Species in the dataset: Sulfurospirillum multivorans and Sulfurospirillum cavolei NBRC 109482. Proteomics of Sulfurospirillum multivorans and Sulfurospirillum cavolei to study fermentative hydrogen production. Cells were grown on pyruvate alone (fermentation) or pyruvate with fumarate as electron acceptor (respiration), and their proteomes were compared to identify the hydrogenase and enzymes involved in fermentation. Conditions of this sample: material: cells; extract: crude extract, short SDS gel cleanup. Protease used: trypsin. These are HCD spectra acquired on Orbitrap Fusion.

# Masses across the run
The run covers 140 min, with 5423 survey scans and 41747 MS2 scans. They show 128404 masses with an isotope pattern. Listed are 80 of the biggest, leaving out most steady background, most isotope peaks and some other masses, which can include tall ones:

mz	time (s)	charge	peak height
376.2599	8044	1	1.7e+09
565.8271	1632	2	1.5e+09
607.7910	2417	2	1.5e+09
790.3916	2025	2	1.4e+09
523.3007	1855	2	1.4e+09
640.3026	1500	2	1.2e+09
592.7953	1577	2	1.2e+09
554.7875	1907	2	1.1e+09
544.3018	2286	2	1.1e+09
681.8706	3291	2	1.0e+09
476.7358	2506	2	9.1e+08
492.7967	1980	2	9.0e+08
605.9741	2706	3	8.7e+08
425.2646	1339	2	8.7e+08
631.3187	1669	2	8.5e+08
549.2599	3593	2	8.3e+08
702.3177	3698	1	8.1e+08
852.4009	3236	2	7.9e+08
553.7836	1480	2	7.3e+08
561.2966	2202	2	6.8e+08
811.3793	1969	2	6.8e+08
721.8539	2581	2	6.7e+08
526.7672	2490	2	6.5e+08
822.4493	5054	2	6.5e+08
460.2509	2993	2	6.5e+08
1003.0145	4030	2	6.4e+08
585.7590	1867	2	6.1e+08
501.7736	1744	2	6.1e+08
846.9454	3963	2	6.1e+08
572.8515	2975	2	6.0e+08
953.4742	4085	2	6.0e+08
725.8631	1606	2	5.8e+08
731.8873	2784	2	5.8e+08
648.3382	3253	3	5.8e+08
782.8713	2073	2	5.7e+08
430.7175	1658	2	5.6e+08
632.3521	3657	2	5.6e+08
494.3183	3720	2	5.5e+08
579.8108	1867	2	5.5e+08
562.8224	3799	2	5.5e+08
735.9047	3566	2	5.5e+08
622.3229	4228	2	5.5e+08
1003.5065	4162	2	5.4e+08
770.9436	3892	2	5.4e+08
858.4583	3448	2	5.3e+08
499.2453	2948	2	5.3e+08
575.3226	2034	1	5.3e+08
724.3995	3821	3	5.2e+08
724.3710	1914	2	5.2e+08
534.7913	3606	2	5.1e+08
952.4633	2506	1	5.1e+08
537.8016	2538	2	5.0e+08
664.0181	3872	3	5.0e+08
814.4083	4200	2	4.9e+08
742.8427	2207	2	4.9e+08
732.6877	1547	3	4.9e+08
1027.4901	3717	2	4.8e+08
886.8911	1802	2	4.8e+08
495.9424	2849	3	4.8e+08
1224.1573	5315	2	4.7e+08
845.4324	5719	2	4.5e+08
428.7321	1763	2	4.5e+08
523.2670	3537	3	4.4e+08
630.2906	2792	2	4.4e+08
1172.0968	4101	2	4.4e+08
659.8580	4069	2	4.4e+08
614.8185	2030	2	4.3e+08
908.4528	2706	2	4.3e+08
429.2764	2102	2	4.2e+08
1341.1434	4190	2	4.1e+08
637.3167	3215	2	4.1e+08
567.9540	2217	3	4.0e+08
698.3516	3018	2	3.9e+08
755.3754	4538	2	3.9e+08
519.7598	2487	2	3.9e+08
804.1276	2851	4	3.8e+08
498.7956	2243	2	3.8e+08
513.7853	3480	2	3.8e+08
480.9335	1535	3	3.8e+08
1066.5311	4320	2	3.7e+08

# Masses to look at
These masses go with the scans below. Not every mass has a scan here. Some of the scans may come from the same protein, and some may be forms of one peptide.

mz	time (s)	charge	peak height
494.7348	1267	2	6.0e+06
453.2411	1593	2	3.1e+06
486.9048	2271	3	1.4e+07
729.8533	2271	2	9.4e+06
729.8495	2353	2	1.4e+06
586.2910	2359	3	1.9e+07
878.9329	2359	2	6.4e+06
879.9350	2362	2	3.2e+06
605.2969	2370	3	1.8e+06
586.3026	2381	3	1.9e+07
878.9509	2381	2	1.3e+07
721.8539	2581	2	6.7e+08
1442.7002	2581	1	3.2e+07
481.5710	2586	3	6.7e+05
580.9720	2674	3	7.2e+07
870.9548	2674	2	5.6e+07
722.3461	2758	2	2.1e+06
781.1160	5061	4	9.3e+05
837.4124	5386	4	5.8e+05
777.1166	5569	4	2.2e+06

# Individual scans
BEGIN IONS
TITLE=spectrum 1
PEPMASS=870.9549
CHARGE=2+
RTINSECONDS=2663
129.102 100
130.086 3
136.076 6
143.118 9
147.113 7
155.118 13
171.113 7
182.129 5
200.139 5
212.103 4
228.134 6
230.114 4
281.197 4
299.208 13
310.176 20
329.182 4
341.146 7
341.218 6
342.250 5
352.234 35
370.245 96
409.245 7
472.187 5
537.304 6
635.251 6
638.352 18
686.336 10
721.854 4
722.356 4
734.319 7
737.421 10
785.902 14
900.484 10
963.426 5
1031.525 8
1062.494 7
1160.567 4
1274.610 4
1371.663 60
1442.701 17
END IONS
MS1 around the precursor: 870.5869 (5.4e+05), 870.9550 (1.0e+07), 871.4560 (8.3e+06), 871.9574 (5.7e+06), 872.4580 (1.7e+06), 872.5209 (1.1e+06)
Marked peaks: 147.113 (y1); 310.176 (y2); 409.245 (y3); 537.304 (y4); 638.352 (y5); 737.421 (y6); 900.484 (y7); 1031.525 (y8); 1160.567 (y9); 1274.610 (y10); 1371.663 (y11); 686.336 (y11(2+)); 1442.701 (y12); 721.854 (y12(2+)); 785.902 (y13(2+)); 171.113 (b2); 299.208 (b3); 370.245 (b4); 129.102 (y1-H2O); 130.086 (y1-NH3); 281.197 (b3-H2O); 352.234 (b4-H2O); 143.118 (a2); 342.250 (a4); 200.139 (internal KA); 212.103 (internal PN); 228.134 (internal QV); 230.114 (internal TQ); 329.182 (internal VTQ); 341.146 (internal PNE); 472.187 (internal PNEM); 635.251 (internal PNEMY); 734.319 (internal PNEMYV); 136.076 (immonium Y); 722.356 (y12(2+) isotope)
Ranking:
1) GLKAPNEMYVTQVYK, probability 99%

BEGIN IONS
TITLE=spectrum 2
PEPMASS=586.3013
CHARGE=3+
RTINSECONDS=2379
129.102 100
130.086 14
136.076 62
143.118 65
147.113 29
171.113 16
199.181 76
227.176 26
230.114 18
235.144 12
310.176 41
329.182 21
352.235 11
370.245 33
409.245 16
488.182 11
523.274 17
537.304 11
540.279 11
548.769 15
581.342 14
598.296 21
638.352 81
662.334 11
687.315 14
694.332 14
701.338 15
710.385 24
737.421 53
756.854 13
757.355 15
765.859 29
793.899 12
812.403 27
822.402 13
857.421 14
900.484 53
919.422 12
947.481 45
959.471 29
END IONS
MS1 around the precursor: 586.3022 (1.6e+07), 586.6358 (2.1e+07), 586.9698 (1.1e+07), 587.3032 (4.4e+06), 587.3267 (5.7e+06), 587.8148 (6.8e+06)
Relative to scan 1, the neutral mass is about 15.99 Da heavier. Shared peaks include that scan's b4, y1, y2, y3, y4, y5, y6 and y7. Moved by the same mass, divided by the ion's charge: scan 1's y11(2+) to 694.332, y13(2+) to 793.899.
Marked peaks: 147.113 (y1); 310.176 (y2); 409.245 (y3); 537.304 (y4); 638.352 (y5); 737.421 (y6); 900.484 (y7); 694.332 (y11(2+)); 793.899 (y13(2+)); 171.113 (b2); 370.245 (b4); 581.342 (b6); 710.385 (b7); 857.421 (b8); 129.102 (y1-H2O); 130.086 (y1-NH3); 662.334 (y11-CH4SO(2+)); 352.235 (b4-H2O); 143.118 (a2); 230.114 (internal TQ); 329.182 (internal VTQ); 488.182 (internal PNEM[Oxidation]); 136.076 (immonium Y)
Ranking:
1) GLKAPNEM[Oxidation]YVTQVYK, probability 99%

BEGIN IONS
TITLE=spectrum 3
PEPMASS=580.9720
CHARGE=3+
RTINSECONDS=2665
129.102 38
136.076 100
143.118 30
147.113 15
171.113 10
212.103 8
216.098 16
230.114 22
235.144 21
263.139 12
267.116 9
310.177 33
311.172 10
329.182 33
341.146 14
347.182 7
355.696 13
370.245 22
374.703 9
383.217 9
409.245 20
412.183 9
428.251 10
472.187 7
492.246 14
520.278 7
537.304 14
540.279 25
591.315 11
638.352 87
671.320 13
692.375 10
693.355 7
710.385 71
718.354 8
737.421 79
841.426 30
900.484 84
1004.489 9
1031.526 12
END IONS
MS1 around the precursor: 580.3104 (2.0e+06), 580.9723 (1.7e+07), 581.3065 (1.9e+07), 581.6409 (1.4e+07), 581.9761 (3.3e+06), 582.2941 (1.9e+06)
The same neutral mass as scan 1, at another charge and at about the same time. Recurring here: that scan's y1, y2, y3, y4, y5, y6, y7 and y8.
Marked peaks: 147.113 (y1); 310.177 (y2); 409.245 (y3); 537.304 (y4); 638.352 (y5); 737.421 (y6); 900.484 (y7); 1031.526 (y8); 171.113 (b2); 370.245 (b4); 710.385 (b7); 355.696 (b7(2+)); 841.426 (b8); 1004.489 (b9); 129.102 (y1-H2O); 520.278 (y4-NH3); 692.375 (b7-H2O); 693.355 (b7-NH3); 347.182 (b7-NH3(2+)); 143.118 (a2); 212.103 (internal PN); 230.114 (internal TQ); 235.144 (internal YV-CO); 263.139 (internal YV); 311.172 (internal VTQ-H2O); 329.182 (internal VTQ); 341.146 (internal PNE); 412.183 (internal APNE); 428.251 (internal VTQV); 472.187 (internal PNEM); 492.246 (internal YVTQ); 136.076 (immonium Y)
Ranking:
1) GLKAPNEMYVTQVYK, probability 99%

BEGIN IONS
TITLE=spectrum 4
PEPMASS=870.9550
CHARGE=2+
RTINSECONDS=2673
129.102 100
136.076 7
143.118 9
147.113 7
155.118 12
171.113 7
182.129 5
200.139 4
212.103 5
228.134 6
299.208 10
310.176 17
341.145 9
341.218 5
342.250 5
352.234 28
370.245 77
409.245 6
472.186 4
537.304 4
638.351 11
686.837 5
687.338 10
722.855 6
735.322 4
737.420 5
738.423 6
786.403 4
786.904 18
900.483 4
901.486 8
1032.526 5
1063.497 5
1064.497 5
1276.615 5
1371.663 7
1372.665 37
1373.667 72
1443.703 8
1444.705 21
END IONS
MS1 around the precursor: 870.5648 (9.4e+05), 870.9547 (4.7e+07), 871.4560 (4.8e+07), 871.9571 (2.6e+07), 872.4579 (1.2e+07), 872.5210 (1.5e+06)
Same precursor as scan 1 and at about the same time. Recurring here: scan 1's y1, y2, y3, y4, y5, y6, y7 and y11.
Marked peaks: 147.113 (y1); 310.176 (y2); 409.245 (y3); 537.304 (y4); 638.351 (y5); 737.420 (y6); 900.483 (y7); 1371.663 (y11); 171.113 (b2); 299.208 (b3); 370.245 (b4); 129.102 (y1-H2O); 352.234 (b4-H2O); 143.118 (a2); 342.250 (a4); 341.145 (internal PNE); 472.186 (internal PNEM); 136.076 (immonium Y)
Ranking:
1) GLKAPNEMYVTQVYK, probability 99%

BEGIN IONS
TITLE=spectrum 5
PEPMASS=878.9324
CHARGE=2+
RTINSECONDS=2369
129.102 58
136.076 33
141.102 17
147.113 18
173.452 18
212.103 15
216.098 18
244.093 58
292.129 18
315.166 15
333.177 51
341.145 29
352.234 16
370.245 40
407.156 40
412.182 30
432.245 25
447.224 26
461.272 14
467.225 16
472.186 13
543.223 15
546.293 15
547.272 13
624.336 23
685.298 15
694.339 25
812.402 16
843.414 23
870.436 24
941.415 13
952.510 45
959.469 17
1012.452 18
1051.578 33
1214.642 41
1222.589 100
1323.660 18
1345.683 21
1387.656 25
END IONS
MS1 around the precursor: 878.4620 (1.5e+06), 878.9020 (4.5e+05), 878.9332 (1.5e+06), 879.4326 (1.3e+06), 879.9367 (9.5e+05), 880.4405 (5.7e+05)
Marked peaks: 147.113 (y1); 333.177 (y3); 461.272 (y4); 624.336 (y5); 952.510 (y8); 1051.578 (y9); 1214.642 (y10); 1345.683 (y11); 843.414 (y14(2+)); 412.182 (b4); 543.223 (b5); 129.102 (y1-H2O); 315.166 (y3-H2O); 141.102 (a2); 341.145 (internal PNE); 472.186 (internal PNEM); 136.076 (immonium Y)
Ranking:
1) APNEMYVTQVYKADK, probability 99%

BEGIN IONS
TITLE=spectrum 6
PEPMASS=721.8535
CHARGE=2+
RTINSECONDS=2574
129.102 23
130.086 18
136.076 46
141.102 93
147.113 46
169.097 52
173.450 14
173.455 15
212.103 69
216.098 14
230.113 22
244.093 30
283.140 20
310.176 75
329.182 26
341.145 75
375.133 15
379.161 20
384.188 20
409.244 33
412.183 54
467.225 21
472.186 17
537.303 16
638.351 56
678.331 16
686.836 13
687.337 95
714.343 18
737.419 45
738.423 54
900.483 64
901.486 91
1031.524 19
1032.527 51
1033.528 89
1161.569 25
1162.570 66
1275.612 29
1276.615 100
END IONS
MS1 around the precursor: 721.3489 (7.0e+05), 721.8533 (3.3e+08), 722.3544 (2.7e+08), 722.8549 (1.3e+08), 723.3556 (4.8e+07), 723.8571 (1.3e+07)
Against scan 3, the neutral mass is about 298.20 Da lighter. Recurring here: scan 3's y1, y2, y3, y4, y5, y6, y7 and y8. Shifted by that mass: that scan's b7 to 412.183 (b4 here).
Marked peaks: 147.113 (y1); 310.176 (y2); 409.244 (y3); 537.303 (y4); 638.351 (y5); 737.419 (y6); 900.483 (y7); 1031.524 (y8); 169.097 (b2); 283.140 (b3); 412.183 (b4); 129.102 (y1-H2O); 130.086 (y1-NH3); 141.102 (a2); 384.188 (a4); 329.182 (internal VTQ); 341.145 (internal PNE); 375.133 (internal NEM); 472.186 (internal PNEM); 136.076 (immonium Y)
Ranking:
1) APNEMYVTQVYK, probability 99%

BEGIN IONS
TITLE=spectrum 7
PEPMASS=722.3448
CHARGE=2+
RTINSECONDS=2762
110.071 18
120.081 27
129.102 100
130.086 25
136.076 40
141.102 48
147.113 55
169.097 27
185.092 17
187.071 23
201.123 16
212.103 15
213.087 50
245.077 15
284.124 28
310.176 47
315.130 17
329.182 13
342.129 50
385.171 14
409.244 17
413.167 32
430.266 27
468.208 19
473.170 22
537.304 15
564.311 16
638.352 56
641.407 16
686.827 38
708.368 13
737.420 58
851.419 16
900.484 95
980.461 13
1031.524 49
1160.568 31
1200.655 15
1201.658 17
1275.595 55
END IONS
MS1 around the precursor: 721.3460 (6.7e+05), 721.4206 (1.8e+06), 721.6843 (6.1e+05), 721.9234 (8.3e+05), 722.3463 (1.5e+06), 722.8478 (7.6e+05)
Relative to scan 6, this peptide measures about 0.98 Da heavier. Recurring here: scan 6's y1, y2, y3, y4, y5, y6, y7 and y8. Shifted by that mass: scan 6's b3 to 284.124, b4 to 413.167.
Marked peaks: 147.113 (y1); 310.176 (y2); 409.244 (y3); 537.304 (y4); 638.352 (y5); 737.420 (y6); 900.484 (y7); 1031.524 (y8); 1160.568 (y9); 1275.595 (y10); 686.827 (y11(2+)); 169.097 (b2); 284.124 (b3); 413.167 (b4); 129.102 (y1-H2O); 130.086 (y1-NH3); 141.102 (a2); 385.171 (a4); 185.092 (internal PN[Deamidated]-CO); 201.123 (internal VT); 213.087 (internal PN[Deamidated]); 245.077 (internal N[Deamidated]E); 329.182 (internal VTQ); 342.129 (internal PN[Deamidated]E); 473.170 (internal PN[Deamidated]EM); 136.076 (immonium Y)
Ranking:
1) APN[Deamidated]EMYVTQVYK, probability 99%

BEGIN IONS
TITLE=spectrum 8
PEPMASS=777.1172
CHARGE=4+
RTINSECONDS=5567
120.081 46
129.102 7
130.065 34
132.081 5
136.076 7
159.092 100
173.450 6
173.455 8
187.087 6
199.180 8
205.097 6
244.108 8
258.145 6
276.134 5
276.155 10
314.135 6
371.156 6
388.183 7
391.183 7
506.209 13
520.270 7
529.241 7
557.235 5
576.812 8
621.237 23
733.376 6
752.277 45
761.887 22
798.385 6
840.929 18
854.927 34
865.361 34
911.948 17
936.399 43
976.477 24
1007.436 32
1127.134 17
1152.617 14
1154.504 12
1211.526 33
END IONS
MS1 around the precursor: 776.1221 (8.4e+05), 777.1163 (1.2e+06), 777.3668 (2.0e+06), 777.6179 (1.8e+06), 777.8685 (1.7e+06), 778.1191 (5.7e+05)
Marked peaks: 276.155 (y2); 391.183 (y3); 506.209 (y4); 621.237 (y5); 752.277 (y6); 865.361 (y7); 936.399 (y8); 1007.436 (y9); 1154.504 (y10); 1211.526 (y11); 520.270 (b10(2+)); 1152.617 (b11); 576.812 (b11(2+)); 733.376 (b14(2+)); 761.887 (b15(2+)); 854.927 (b16(2+)); 976.477 (b18(2+)); 129.102 (y1-H2O); 258.145 (y2-H2O); 205.097 (internal GF); 244.108 (internal GW); 276.134 (internal GFA); 314.135 (internal PTD); 371.156 (internal PTDG); 557.235 (internal PTDGW); 120.081 (immonium F); 159.092 (immonium W)
Ranking:
1) ADKNGVFHVALPTDGWWGFAALMDDDEK, probability 99%

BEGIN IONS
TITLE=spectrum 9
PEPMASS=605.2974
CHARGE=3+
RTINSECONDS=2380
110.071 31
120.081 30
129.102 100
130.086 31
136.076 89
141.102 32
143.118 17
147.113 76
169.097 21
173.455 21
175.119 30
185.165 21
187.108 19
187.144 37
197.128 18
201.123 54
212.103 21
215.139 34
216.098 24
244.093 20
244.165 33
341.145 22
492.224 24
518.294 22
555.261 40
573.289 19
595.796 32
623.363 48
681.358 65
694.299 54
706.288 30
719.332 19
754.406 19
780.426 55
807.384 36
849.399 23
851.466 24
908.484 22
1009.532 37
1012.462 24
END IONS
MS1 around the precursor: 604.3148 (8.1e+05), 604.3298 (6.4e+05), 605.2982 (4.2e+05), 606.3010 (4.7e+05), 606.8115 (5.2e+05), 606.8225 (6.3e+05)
Compared with scan 5, the neutral mass is about 57.02 Da heavier. The peaks in common include that scan's y1. Shifted by that mass: that scan's y4 to 518.294, y5 to 681.358, y8 to 1009.532.
Marked peaks: 147.113 (y1); 518.294 (y4); 681.358 (y5); 780.426 (y6); 908.484 (y7); 1009.532 (y8); 169.097 (b2); 706.288 (b6); 129.102 (y1-H2O); 130.086 (y1-NH3); 141.102 (a2); 341.145 (internal PNE); 136.076 (immonium Y)
Ranking:
1) APNEMYVTQVYK[Carbamidomethyl]ADK, probability 70%

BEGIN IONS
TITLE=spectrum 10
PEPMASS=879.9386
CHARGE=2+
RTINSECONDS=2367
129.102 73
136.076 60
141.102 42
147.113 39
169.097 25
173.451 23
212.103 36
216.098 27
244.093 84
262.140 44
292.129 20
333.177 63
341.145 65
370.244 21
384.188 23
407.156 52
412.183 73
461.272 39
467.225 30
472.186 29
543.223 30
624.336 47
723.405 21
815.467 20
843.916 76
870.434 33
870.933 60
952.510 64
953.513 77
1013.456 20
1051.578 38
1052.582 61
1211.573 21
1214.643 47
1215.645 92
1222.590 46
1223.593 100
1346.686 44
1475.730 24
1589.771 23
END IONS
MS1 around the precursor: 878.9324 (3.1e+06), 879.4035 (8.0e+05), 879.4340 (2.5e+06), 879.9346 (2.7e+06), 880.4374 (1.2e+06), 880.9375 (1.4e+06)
Marked peaks: 147.113 (y1); 262.140 (y2); 333.177 (y3); 461.272 (y4); 624.336 (y5); 723.405 (y6); 952.510 (y8); 1051.578 (y9); 1214.643 (y10); 169.097 (b2); 412.183 (b4); 543.223 (b5); 129.102 (y1-H2O); 141.102 (a2); 384.188 (a4); 341.145 (internal PNE); 472.186 (internal PNEM); 136.076 (immonium Y); 953.513 (y8 isotope); 1052.582 (y9 isotope); 1215.645 (y10 isotope)
Ranking:
1) APNEMYVTQVYKADK as its M+2 isotope, probability 99%

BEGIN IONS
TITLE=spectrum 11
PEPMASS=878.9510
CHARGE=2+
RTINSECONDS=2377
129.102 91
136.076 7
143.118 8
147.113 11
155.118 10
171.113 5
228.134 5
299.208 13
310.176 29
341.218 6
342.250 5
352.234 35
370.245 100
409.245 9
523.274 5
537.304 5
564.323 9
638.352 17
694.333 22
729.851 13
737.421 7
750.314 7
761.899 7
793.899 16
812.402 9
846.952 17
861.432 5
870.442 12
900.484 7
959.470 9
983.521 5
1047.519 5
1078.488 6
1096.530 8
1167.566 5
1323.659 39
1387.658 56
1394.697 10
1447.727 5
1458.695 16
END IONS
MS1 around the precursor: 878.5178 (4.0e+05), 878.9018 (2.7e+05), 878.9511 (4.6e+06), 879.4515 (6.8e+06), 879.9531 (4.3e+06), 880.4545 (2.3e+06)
The same neutral mass as scan 2, in a different charge state and at about the same time. The peaks in common include that scan's y2, y3, y4, y5, y6, y7, y11(2+) and y13(2+).
Marked peaks: 147.113 (y1); 310.176 (y2); 409.245 (y3); 537.304 (y4); 638.352 (y5); 737.421 (y6); 900.484 (y7); 1047.519 (y8); 1387.658 (y11); 694.333 (y11(2+)); 1458.695 (y12); 729.851 (y12(2+)); 793.899 (y13(2+)); 171.113 (b2); 299.208 (b3); 370.245 (b4); 1447.727 (b13); 129.102 (y1-H2O); 983.521 (y8-CH4SO); 1323.659 (y11-CH4SO); 1394.697 (y12-CH4SO); 761.899 (y13-CH4SO(2+)); 352.234 (b4-H2O); 143.118 (a2); 342.250 (a4); 846.952 (precursor-CH4SO(2+)); 870.442 (precursor-NH3(2+)); 228.134 (internal QV); 750.314 (internal PNEM[Oxidation]YV); 136.076 (immonium Y)
Ranking:
1) GLKAPNEM[Oxidation]YVTQVYK, probability 99%

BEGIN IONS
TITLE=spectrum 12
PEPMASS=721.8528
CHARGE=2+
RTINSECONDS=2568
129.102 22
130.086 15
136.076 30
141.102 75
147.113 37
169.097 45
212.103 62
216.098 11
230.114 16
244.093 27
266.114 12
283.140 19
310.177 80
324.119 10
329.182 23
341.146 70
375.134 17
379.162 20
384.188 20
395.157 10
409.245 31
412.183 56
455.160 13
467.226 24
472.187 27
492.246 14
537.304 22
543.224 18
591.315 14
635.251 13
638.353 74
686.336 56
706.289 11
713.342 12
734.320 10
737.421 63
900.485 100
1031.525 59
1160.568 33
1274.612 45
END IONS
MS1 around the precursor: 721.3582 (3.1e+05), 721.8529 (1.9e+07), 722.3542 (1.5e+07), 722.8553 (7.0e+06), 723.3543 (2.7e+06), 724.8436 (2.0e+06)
Same precursor as scan 6 and at about the same time. Recurring here: scan 6's y1, y2, y3, y4, y5, y6, y7 and y8.
Marked peaks: 147.113 (y1); 310.177 (y2); 409.245 (y3); 537.304 (y4); 638.353 (y5); 737.421 (y6); 900.485 (y7); 1031.525 (y8); 1160.568 (y9); 1274.612 (y10); 686.336 (y11(2+)); 169.097 (b2); 283.140 (b3); 412.183 (b4); 543.224 (b5); 706.289 (b6); 129.102 (y1-H2O); 130.086 (y1-NH3); 266.114 (b3-NH3); 395.157 (b4-NH3); 141.102 (a2); 384.188 (a4); 713.342 (precursor-NH3(2+)); 212.103 (internal PN); 216.098 (internal NE-CO); 230.114 (internal TQ); 244.093 (internal NE); 329.182 (internal VTQ); 341.146 (internal PNE); 375.134 (internal NEM); 472.187 (internal PNEM); 492.246 (internal YVTQ); 635.251 (internal PNEMY); 734.320 (internal PNEMYV); 136.076 (immonium Y)
Ranking:
1) APNEMYVTQVYK, probability 99%

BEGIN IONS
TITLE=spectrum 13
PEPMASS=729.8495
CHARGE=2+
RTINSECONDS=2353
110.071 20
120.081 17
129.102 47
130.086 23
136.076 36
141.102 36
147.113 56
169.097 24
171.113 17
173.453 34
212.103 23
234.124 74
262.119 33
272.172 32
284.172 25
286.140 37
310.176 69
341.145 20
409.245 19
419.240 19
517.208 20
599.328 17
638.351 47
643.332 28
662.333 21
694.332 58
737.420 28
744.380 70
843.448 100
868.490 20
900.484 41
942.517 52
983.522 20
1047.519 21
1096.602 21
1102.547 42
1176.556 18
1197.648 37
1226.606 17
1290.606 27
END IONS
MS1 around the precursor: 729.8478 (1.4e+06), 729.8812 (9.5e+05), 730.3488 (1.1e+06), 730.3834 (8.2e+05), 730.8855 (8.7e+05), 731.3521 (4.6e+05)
Relative to scan 6, the neutral mass is about 15.99 Da heavier. The peaks in common include that scan's b2, y1, y2, y3, y5, y6 and y7. Shifted by that mass: scan 6's y8 to 1047.519.
Marked peaks: 147.113 (y1); 310.176 (y2); 409.245 (y3); 638.351 (y5); 737.420 (y6); 900.484 (y7); 1047.519 (y8); 1176.556 (y9); 1290.606 (y10); 694.332 (y11(2+)); 169.097 (b2); 129.102 (y1-H2O); 130.086 (y1-NH3); 983.522 (y8-CH4SO); 1226.606 (y10-CH4SO); 662.333 (y11-CH4SO(2+)); 141.102 (a2); 341.145 (internal PNE); 136.076 (immonium Y)
Ranking:
1) APNEM[Oxidation]YVTQVYK, probability 99%

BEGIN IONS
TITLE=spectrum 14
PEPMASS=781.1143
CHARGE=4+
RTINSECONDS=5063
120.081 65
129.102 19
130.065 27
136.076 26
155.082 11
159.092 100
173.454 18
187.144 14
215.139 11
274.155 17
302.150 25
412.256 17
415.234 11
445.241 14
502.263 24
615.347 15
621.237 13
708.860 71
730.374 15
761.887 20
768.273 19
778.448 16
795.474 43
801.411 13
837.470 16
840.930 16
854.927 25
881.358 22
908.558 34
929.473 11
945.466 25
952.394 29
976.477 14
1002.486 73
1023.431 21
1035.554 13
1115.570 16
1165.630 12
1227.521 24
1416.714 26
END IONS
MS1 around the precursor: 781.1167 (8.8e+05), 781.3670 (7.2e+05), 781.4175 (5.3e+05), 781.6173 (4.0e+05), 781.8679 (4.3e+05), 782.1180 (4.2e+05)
Relative to scan 8, this peptide measures about 15.99 Da heavier. The peaks in common include scan 8's b15(2+), b16(2+), b18(2+) and y5. Shifted by that mass: that scan's y6 to 768.273, y7 to 881.358, y8 to 952.394, y9 to 1023.431, y11 to 1227.521.
Marked peaks: 621.237 (y5); 768.273 (y6); 881.358 (y7); 952.394 (y8); 1023.431 (y9); 1227.521 (y11); 761.887 (b15(2+)); 854.927 (b16(2+)); 976.477 (b18(2+)); 129.102 (y1-H2O); 120.081 (immonium F); 159.092 (immonium W)
Ranking:
1) ADKNGVFHVALPTDGWWGFAALM[Oxidation]DDDEK, probability 90%

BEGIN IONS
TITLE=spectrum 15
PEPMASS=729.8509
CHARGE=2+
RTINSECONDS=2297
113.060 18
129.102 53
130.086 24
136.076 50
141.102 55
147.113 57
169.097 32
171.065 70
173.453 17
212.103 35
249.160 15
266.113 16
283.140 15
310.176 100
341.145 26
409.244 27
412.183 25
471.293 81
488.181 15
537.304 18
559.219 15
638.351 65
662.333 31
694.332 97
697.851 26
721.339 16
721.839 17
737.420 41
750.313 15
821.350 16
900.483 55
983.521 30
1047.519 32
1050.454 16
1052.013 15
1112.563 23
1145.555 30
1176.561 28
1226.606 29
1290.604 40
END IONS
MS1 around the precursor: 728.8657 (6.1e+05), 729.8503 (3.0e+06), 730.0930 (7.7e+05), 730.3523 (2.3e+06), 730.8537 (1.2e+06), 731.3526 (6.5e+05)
Same precursor as scan 13. Recurring here: that scan's y3, y5, y6, y7, y8, y9, y10 and y11(2+).
Marked peaks: 147.113 (y1); 310.176 (y2); 409.244 (y3); 537.304 (y4); 638.351 (y5); 737.420 (y6); 900.483 (y7); 1047.519 (y8); 1176.561 (y9); 1290.604 (y10); 694.332 (y11(2+)); 169.097 (b2); 283.140 (b3); 412.183 (b4); 559.219 (b5); 821.350 (b7); 1050.454 (b9); 129.102 (y1-H2O); 130.086 (y1-NH3); 983.521 (y8-CH4SO); 1112.563 (y9-CH4SO); 1226.606 (y10-CH4SO); 662.333 (y11-CH4SO(2+)); 266.113 (b3-NH3); 141.102 (a2); 697.851 (precursor-CH4SO(2+)); 721.339 (precursor-NH3(2+)); 212.103 (internal PN); 341.145 (internal PNE); 488.181 (internal PNEM[Oxidation]); 750.313 (internal PNEM[Oxidation]YV); 136.076 (immonium Y); 721.839 (precursor-NH3(2+) isotope)
Ranking:
1) APNEM[Oxidation]YVTQVYK, probability 99%

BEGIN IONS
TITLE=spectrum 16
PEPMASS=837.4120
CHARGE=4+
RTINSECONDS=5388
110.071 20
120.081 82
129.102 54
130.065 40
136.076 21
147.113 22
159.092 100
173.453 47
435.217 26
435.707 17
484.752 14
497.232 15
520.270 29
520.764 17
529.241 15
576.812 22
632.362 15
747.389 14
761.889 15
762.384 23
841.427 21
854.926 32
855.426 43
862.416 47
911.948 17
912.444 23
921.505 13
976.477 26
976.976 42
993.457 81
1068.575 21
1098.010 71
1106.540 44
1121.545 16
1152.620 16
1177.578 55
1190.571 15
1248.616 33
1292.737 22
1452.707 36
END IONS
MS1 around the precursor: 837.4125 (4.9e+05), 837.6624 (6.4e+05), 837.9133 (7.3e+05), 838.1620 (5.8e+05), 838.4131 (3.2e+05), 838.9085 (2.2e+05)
Relative to scan 8, this peptide measures about 241.18 Da heavier. Shared peaks include scan 8's b10(2+), b11, b11(2+), b15(2+), b16(2+) and b18(2+). Moved by the same mass: that scan's y3 to 632.362 (y5 here), y4 to 747.389 (y6 here), y5 to 862.416 (y7 here), y6 to 993.457 (y8 here), y7 to 1106.540 (y9 here).
Marked peaks: 147.113 (y1); 632.362 (y5); 747.389 (y6); 862.416 (y7); 993.457 (y8); 497.232 (y8(2+)); 1106.540 (y9); 1177.578 (y10); 1248.616 (y11); 1452.707 (y13); 1098.010 (y19(2+)); 435.217 (b8(2+)); 484.752 (b9(2+)); 520.270 (b10(2+)); 1152.620 (b11); 576.812 (b11(2+)); 761.889 (b15(2+)); 854.926 (b16(2+)); 976.477 (b18(2+)); 129.102 (y1-H2O); 110.071 (immonium H); 120.081 (immonium F); 159.092 (immonium W); 762.384 (b15(2+) isotope); 855.426 (b16(2+) isotope); 976.976 (b18(2+) isotope)
Ranking:
1) ADKNGVFHVALPTDGWWGFAALMDDDEKIK, probability 99%

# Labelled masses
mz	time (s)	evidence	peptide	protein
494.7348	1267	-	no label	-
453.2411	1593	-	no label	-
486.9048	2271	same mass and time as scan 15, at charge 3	APNEM[Oxidation]YVTQVYK	Periplasmic component of nickel/cobalt ECF transporter, NikK (A0AA86AMC1)
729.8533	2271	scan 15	APNEM[Oxidation]YVTQVYK	Periplasmic component of nickel/cobalt ECF transporter, NikK (A0AA86AMC1)
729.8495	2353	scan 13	APNEM[Oxidation]YVTQVYK	Periplasmic component of nickel/cobalt ECF transporter, NikK (A0AA86AMC1)
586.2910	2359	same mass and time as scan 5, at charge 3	APNEMYVTQVYKADK	Periplasmic component of nickel/cobalt ECF transporter, NikK (A0AA86AMC1)
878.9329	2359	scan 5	APNEMYVTQVYKADK	Periplasmic component of nickel/cobalt ECF transporter, NikK (A0AA86AMC1)
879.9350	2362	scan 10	APNEMYVTQVYKADK as its M+2 isotope	Periplasmic component of nickel/cobalt ECF transporter, NikK (A0AA86AMC1)
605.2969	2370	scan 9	APNEMYVTQVYK[Carbamidomethyl]ADK (uncertain)	Periplasmic component of nickel/cobalt ECF transporter, NikK (A0AA86AMC1), if the peptide is right
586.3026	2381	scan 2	GLKAPNEM[Oxidation]YVTQVYK	Periplasmic component of nickel/cobalt ECF transporter, NikK (A0AA86AMC1)
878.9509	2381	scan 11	GLKAPNEM[Oxidation]YVTQVYK	Periplasmic component of nickel/cobalt ECF transporter, NikK (A0AA86AMC1)
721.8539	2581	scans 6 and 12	APNEMYVTQVYK	Periplasmic component of nickel/cobalt ECF transporter, NikK (A0AA86AMC1)
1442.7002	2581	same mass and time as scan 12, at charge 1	APNEMYVTQVYK	Periplasmic component of nickel/cobalt ECF transporter, NikK (A0AA86AMC1)
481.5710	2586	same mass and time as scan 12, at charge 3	APNEMYVTQVYK	Periplasmic component of nickel/cobalt ECF transporter, NikK (A0AA86AMC1)
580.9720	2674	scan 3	GLKAPNEMYVTQVYK	Periplasmic component of nickel/cobalt ECF transporter, NikK (A0AA86AMC1)
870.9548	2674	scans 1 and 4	GLKAPNEMYVTQVYK	Periplasmic component of nickel/cobalt ECF transporter, NikK (A0AA86AMC1)
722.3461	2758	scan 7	APN[Deamidated]EMYVTQVYK	Periplasmic component of nickel/cobalt ECF transporter, NikK (A0AA86AMC1)
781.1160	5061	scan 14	ADKNGVFHVALPTDGWWGFAALM[Oxidation]DDDEK	Periplasmic component of nickel/cobalt ECF transporter, NikK (A0AA86AMC1)
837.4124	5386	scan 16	ADKNGVFHVALPTDGWWGFAALMDDDEKIK	Periplasmic component of nickel/cobalt ECF transporter, NikK (A0AA86AMC1)
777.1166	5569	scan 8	ADKNGVFHVALPTDGWWGFAALMDDDEK	Periplasmic component of nickel/cobalt ECF transporter, NikK (A0AA86AMC1)

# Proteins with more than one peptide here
- Scans 1, 2, 3, 4, 5, 6, 7, 8, 10, 11, 12, 13, 14, 15 and 16: 5 peptides of Periplasmic component of nickel/cobalt ECF transporter, NikK (SMUL_1631, A0AA86AMC1). These scans cover residues 182-226 of its 248 residues. Scan 9 may belong here too.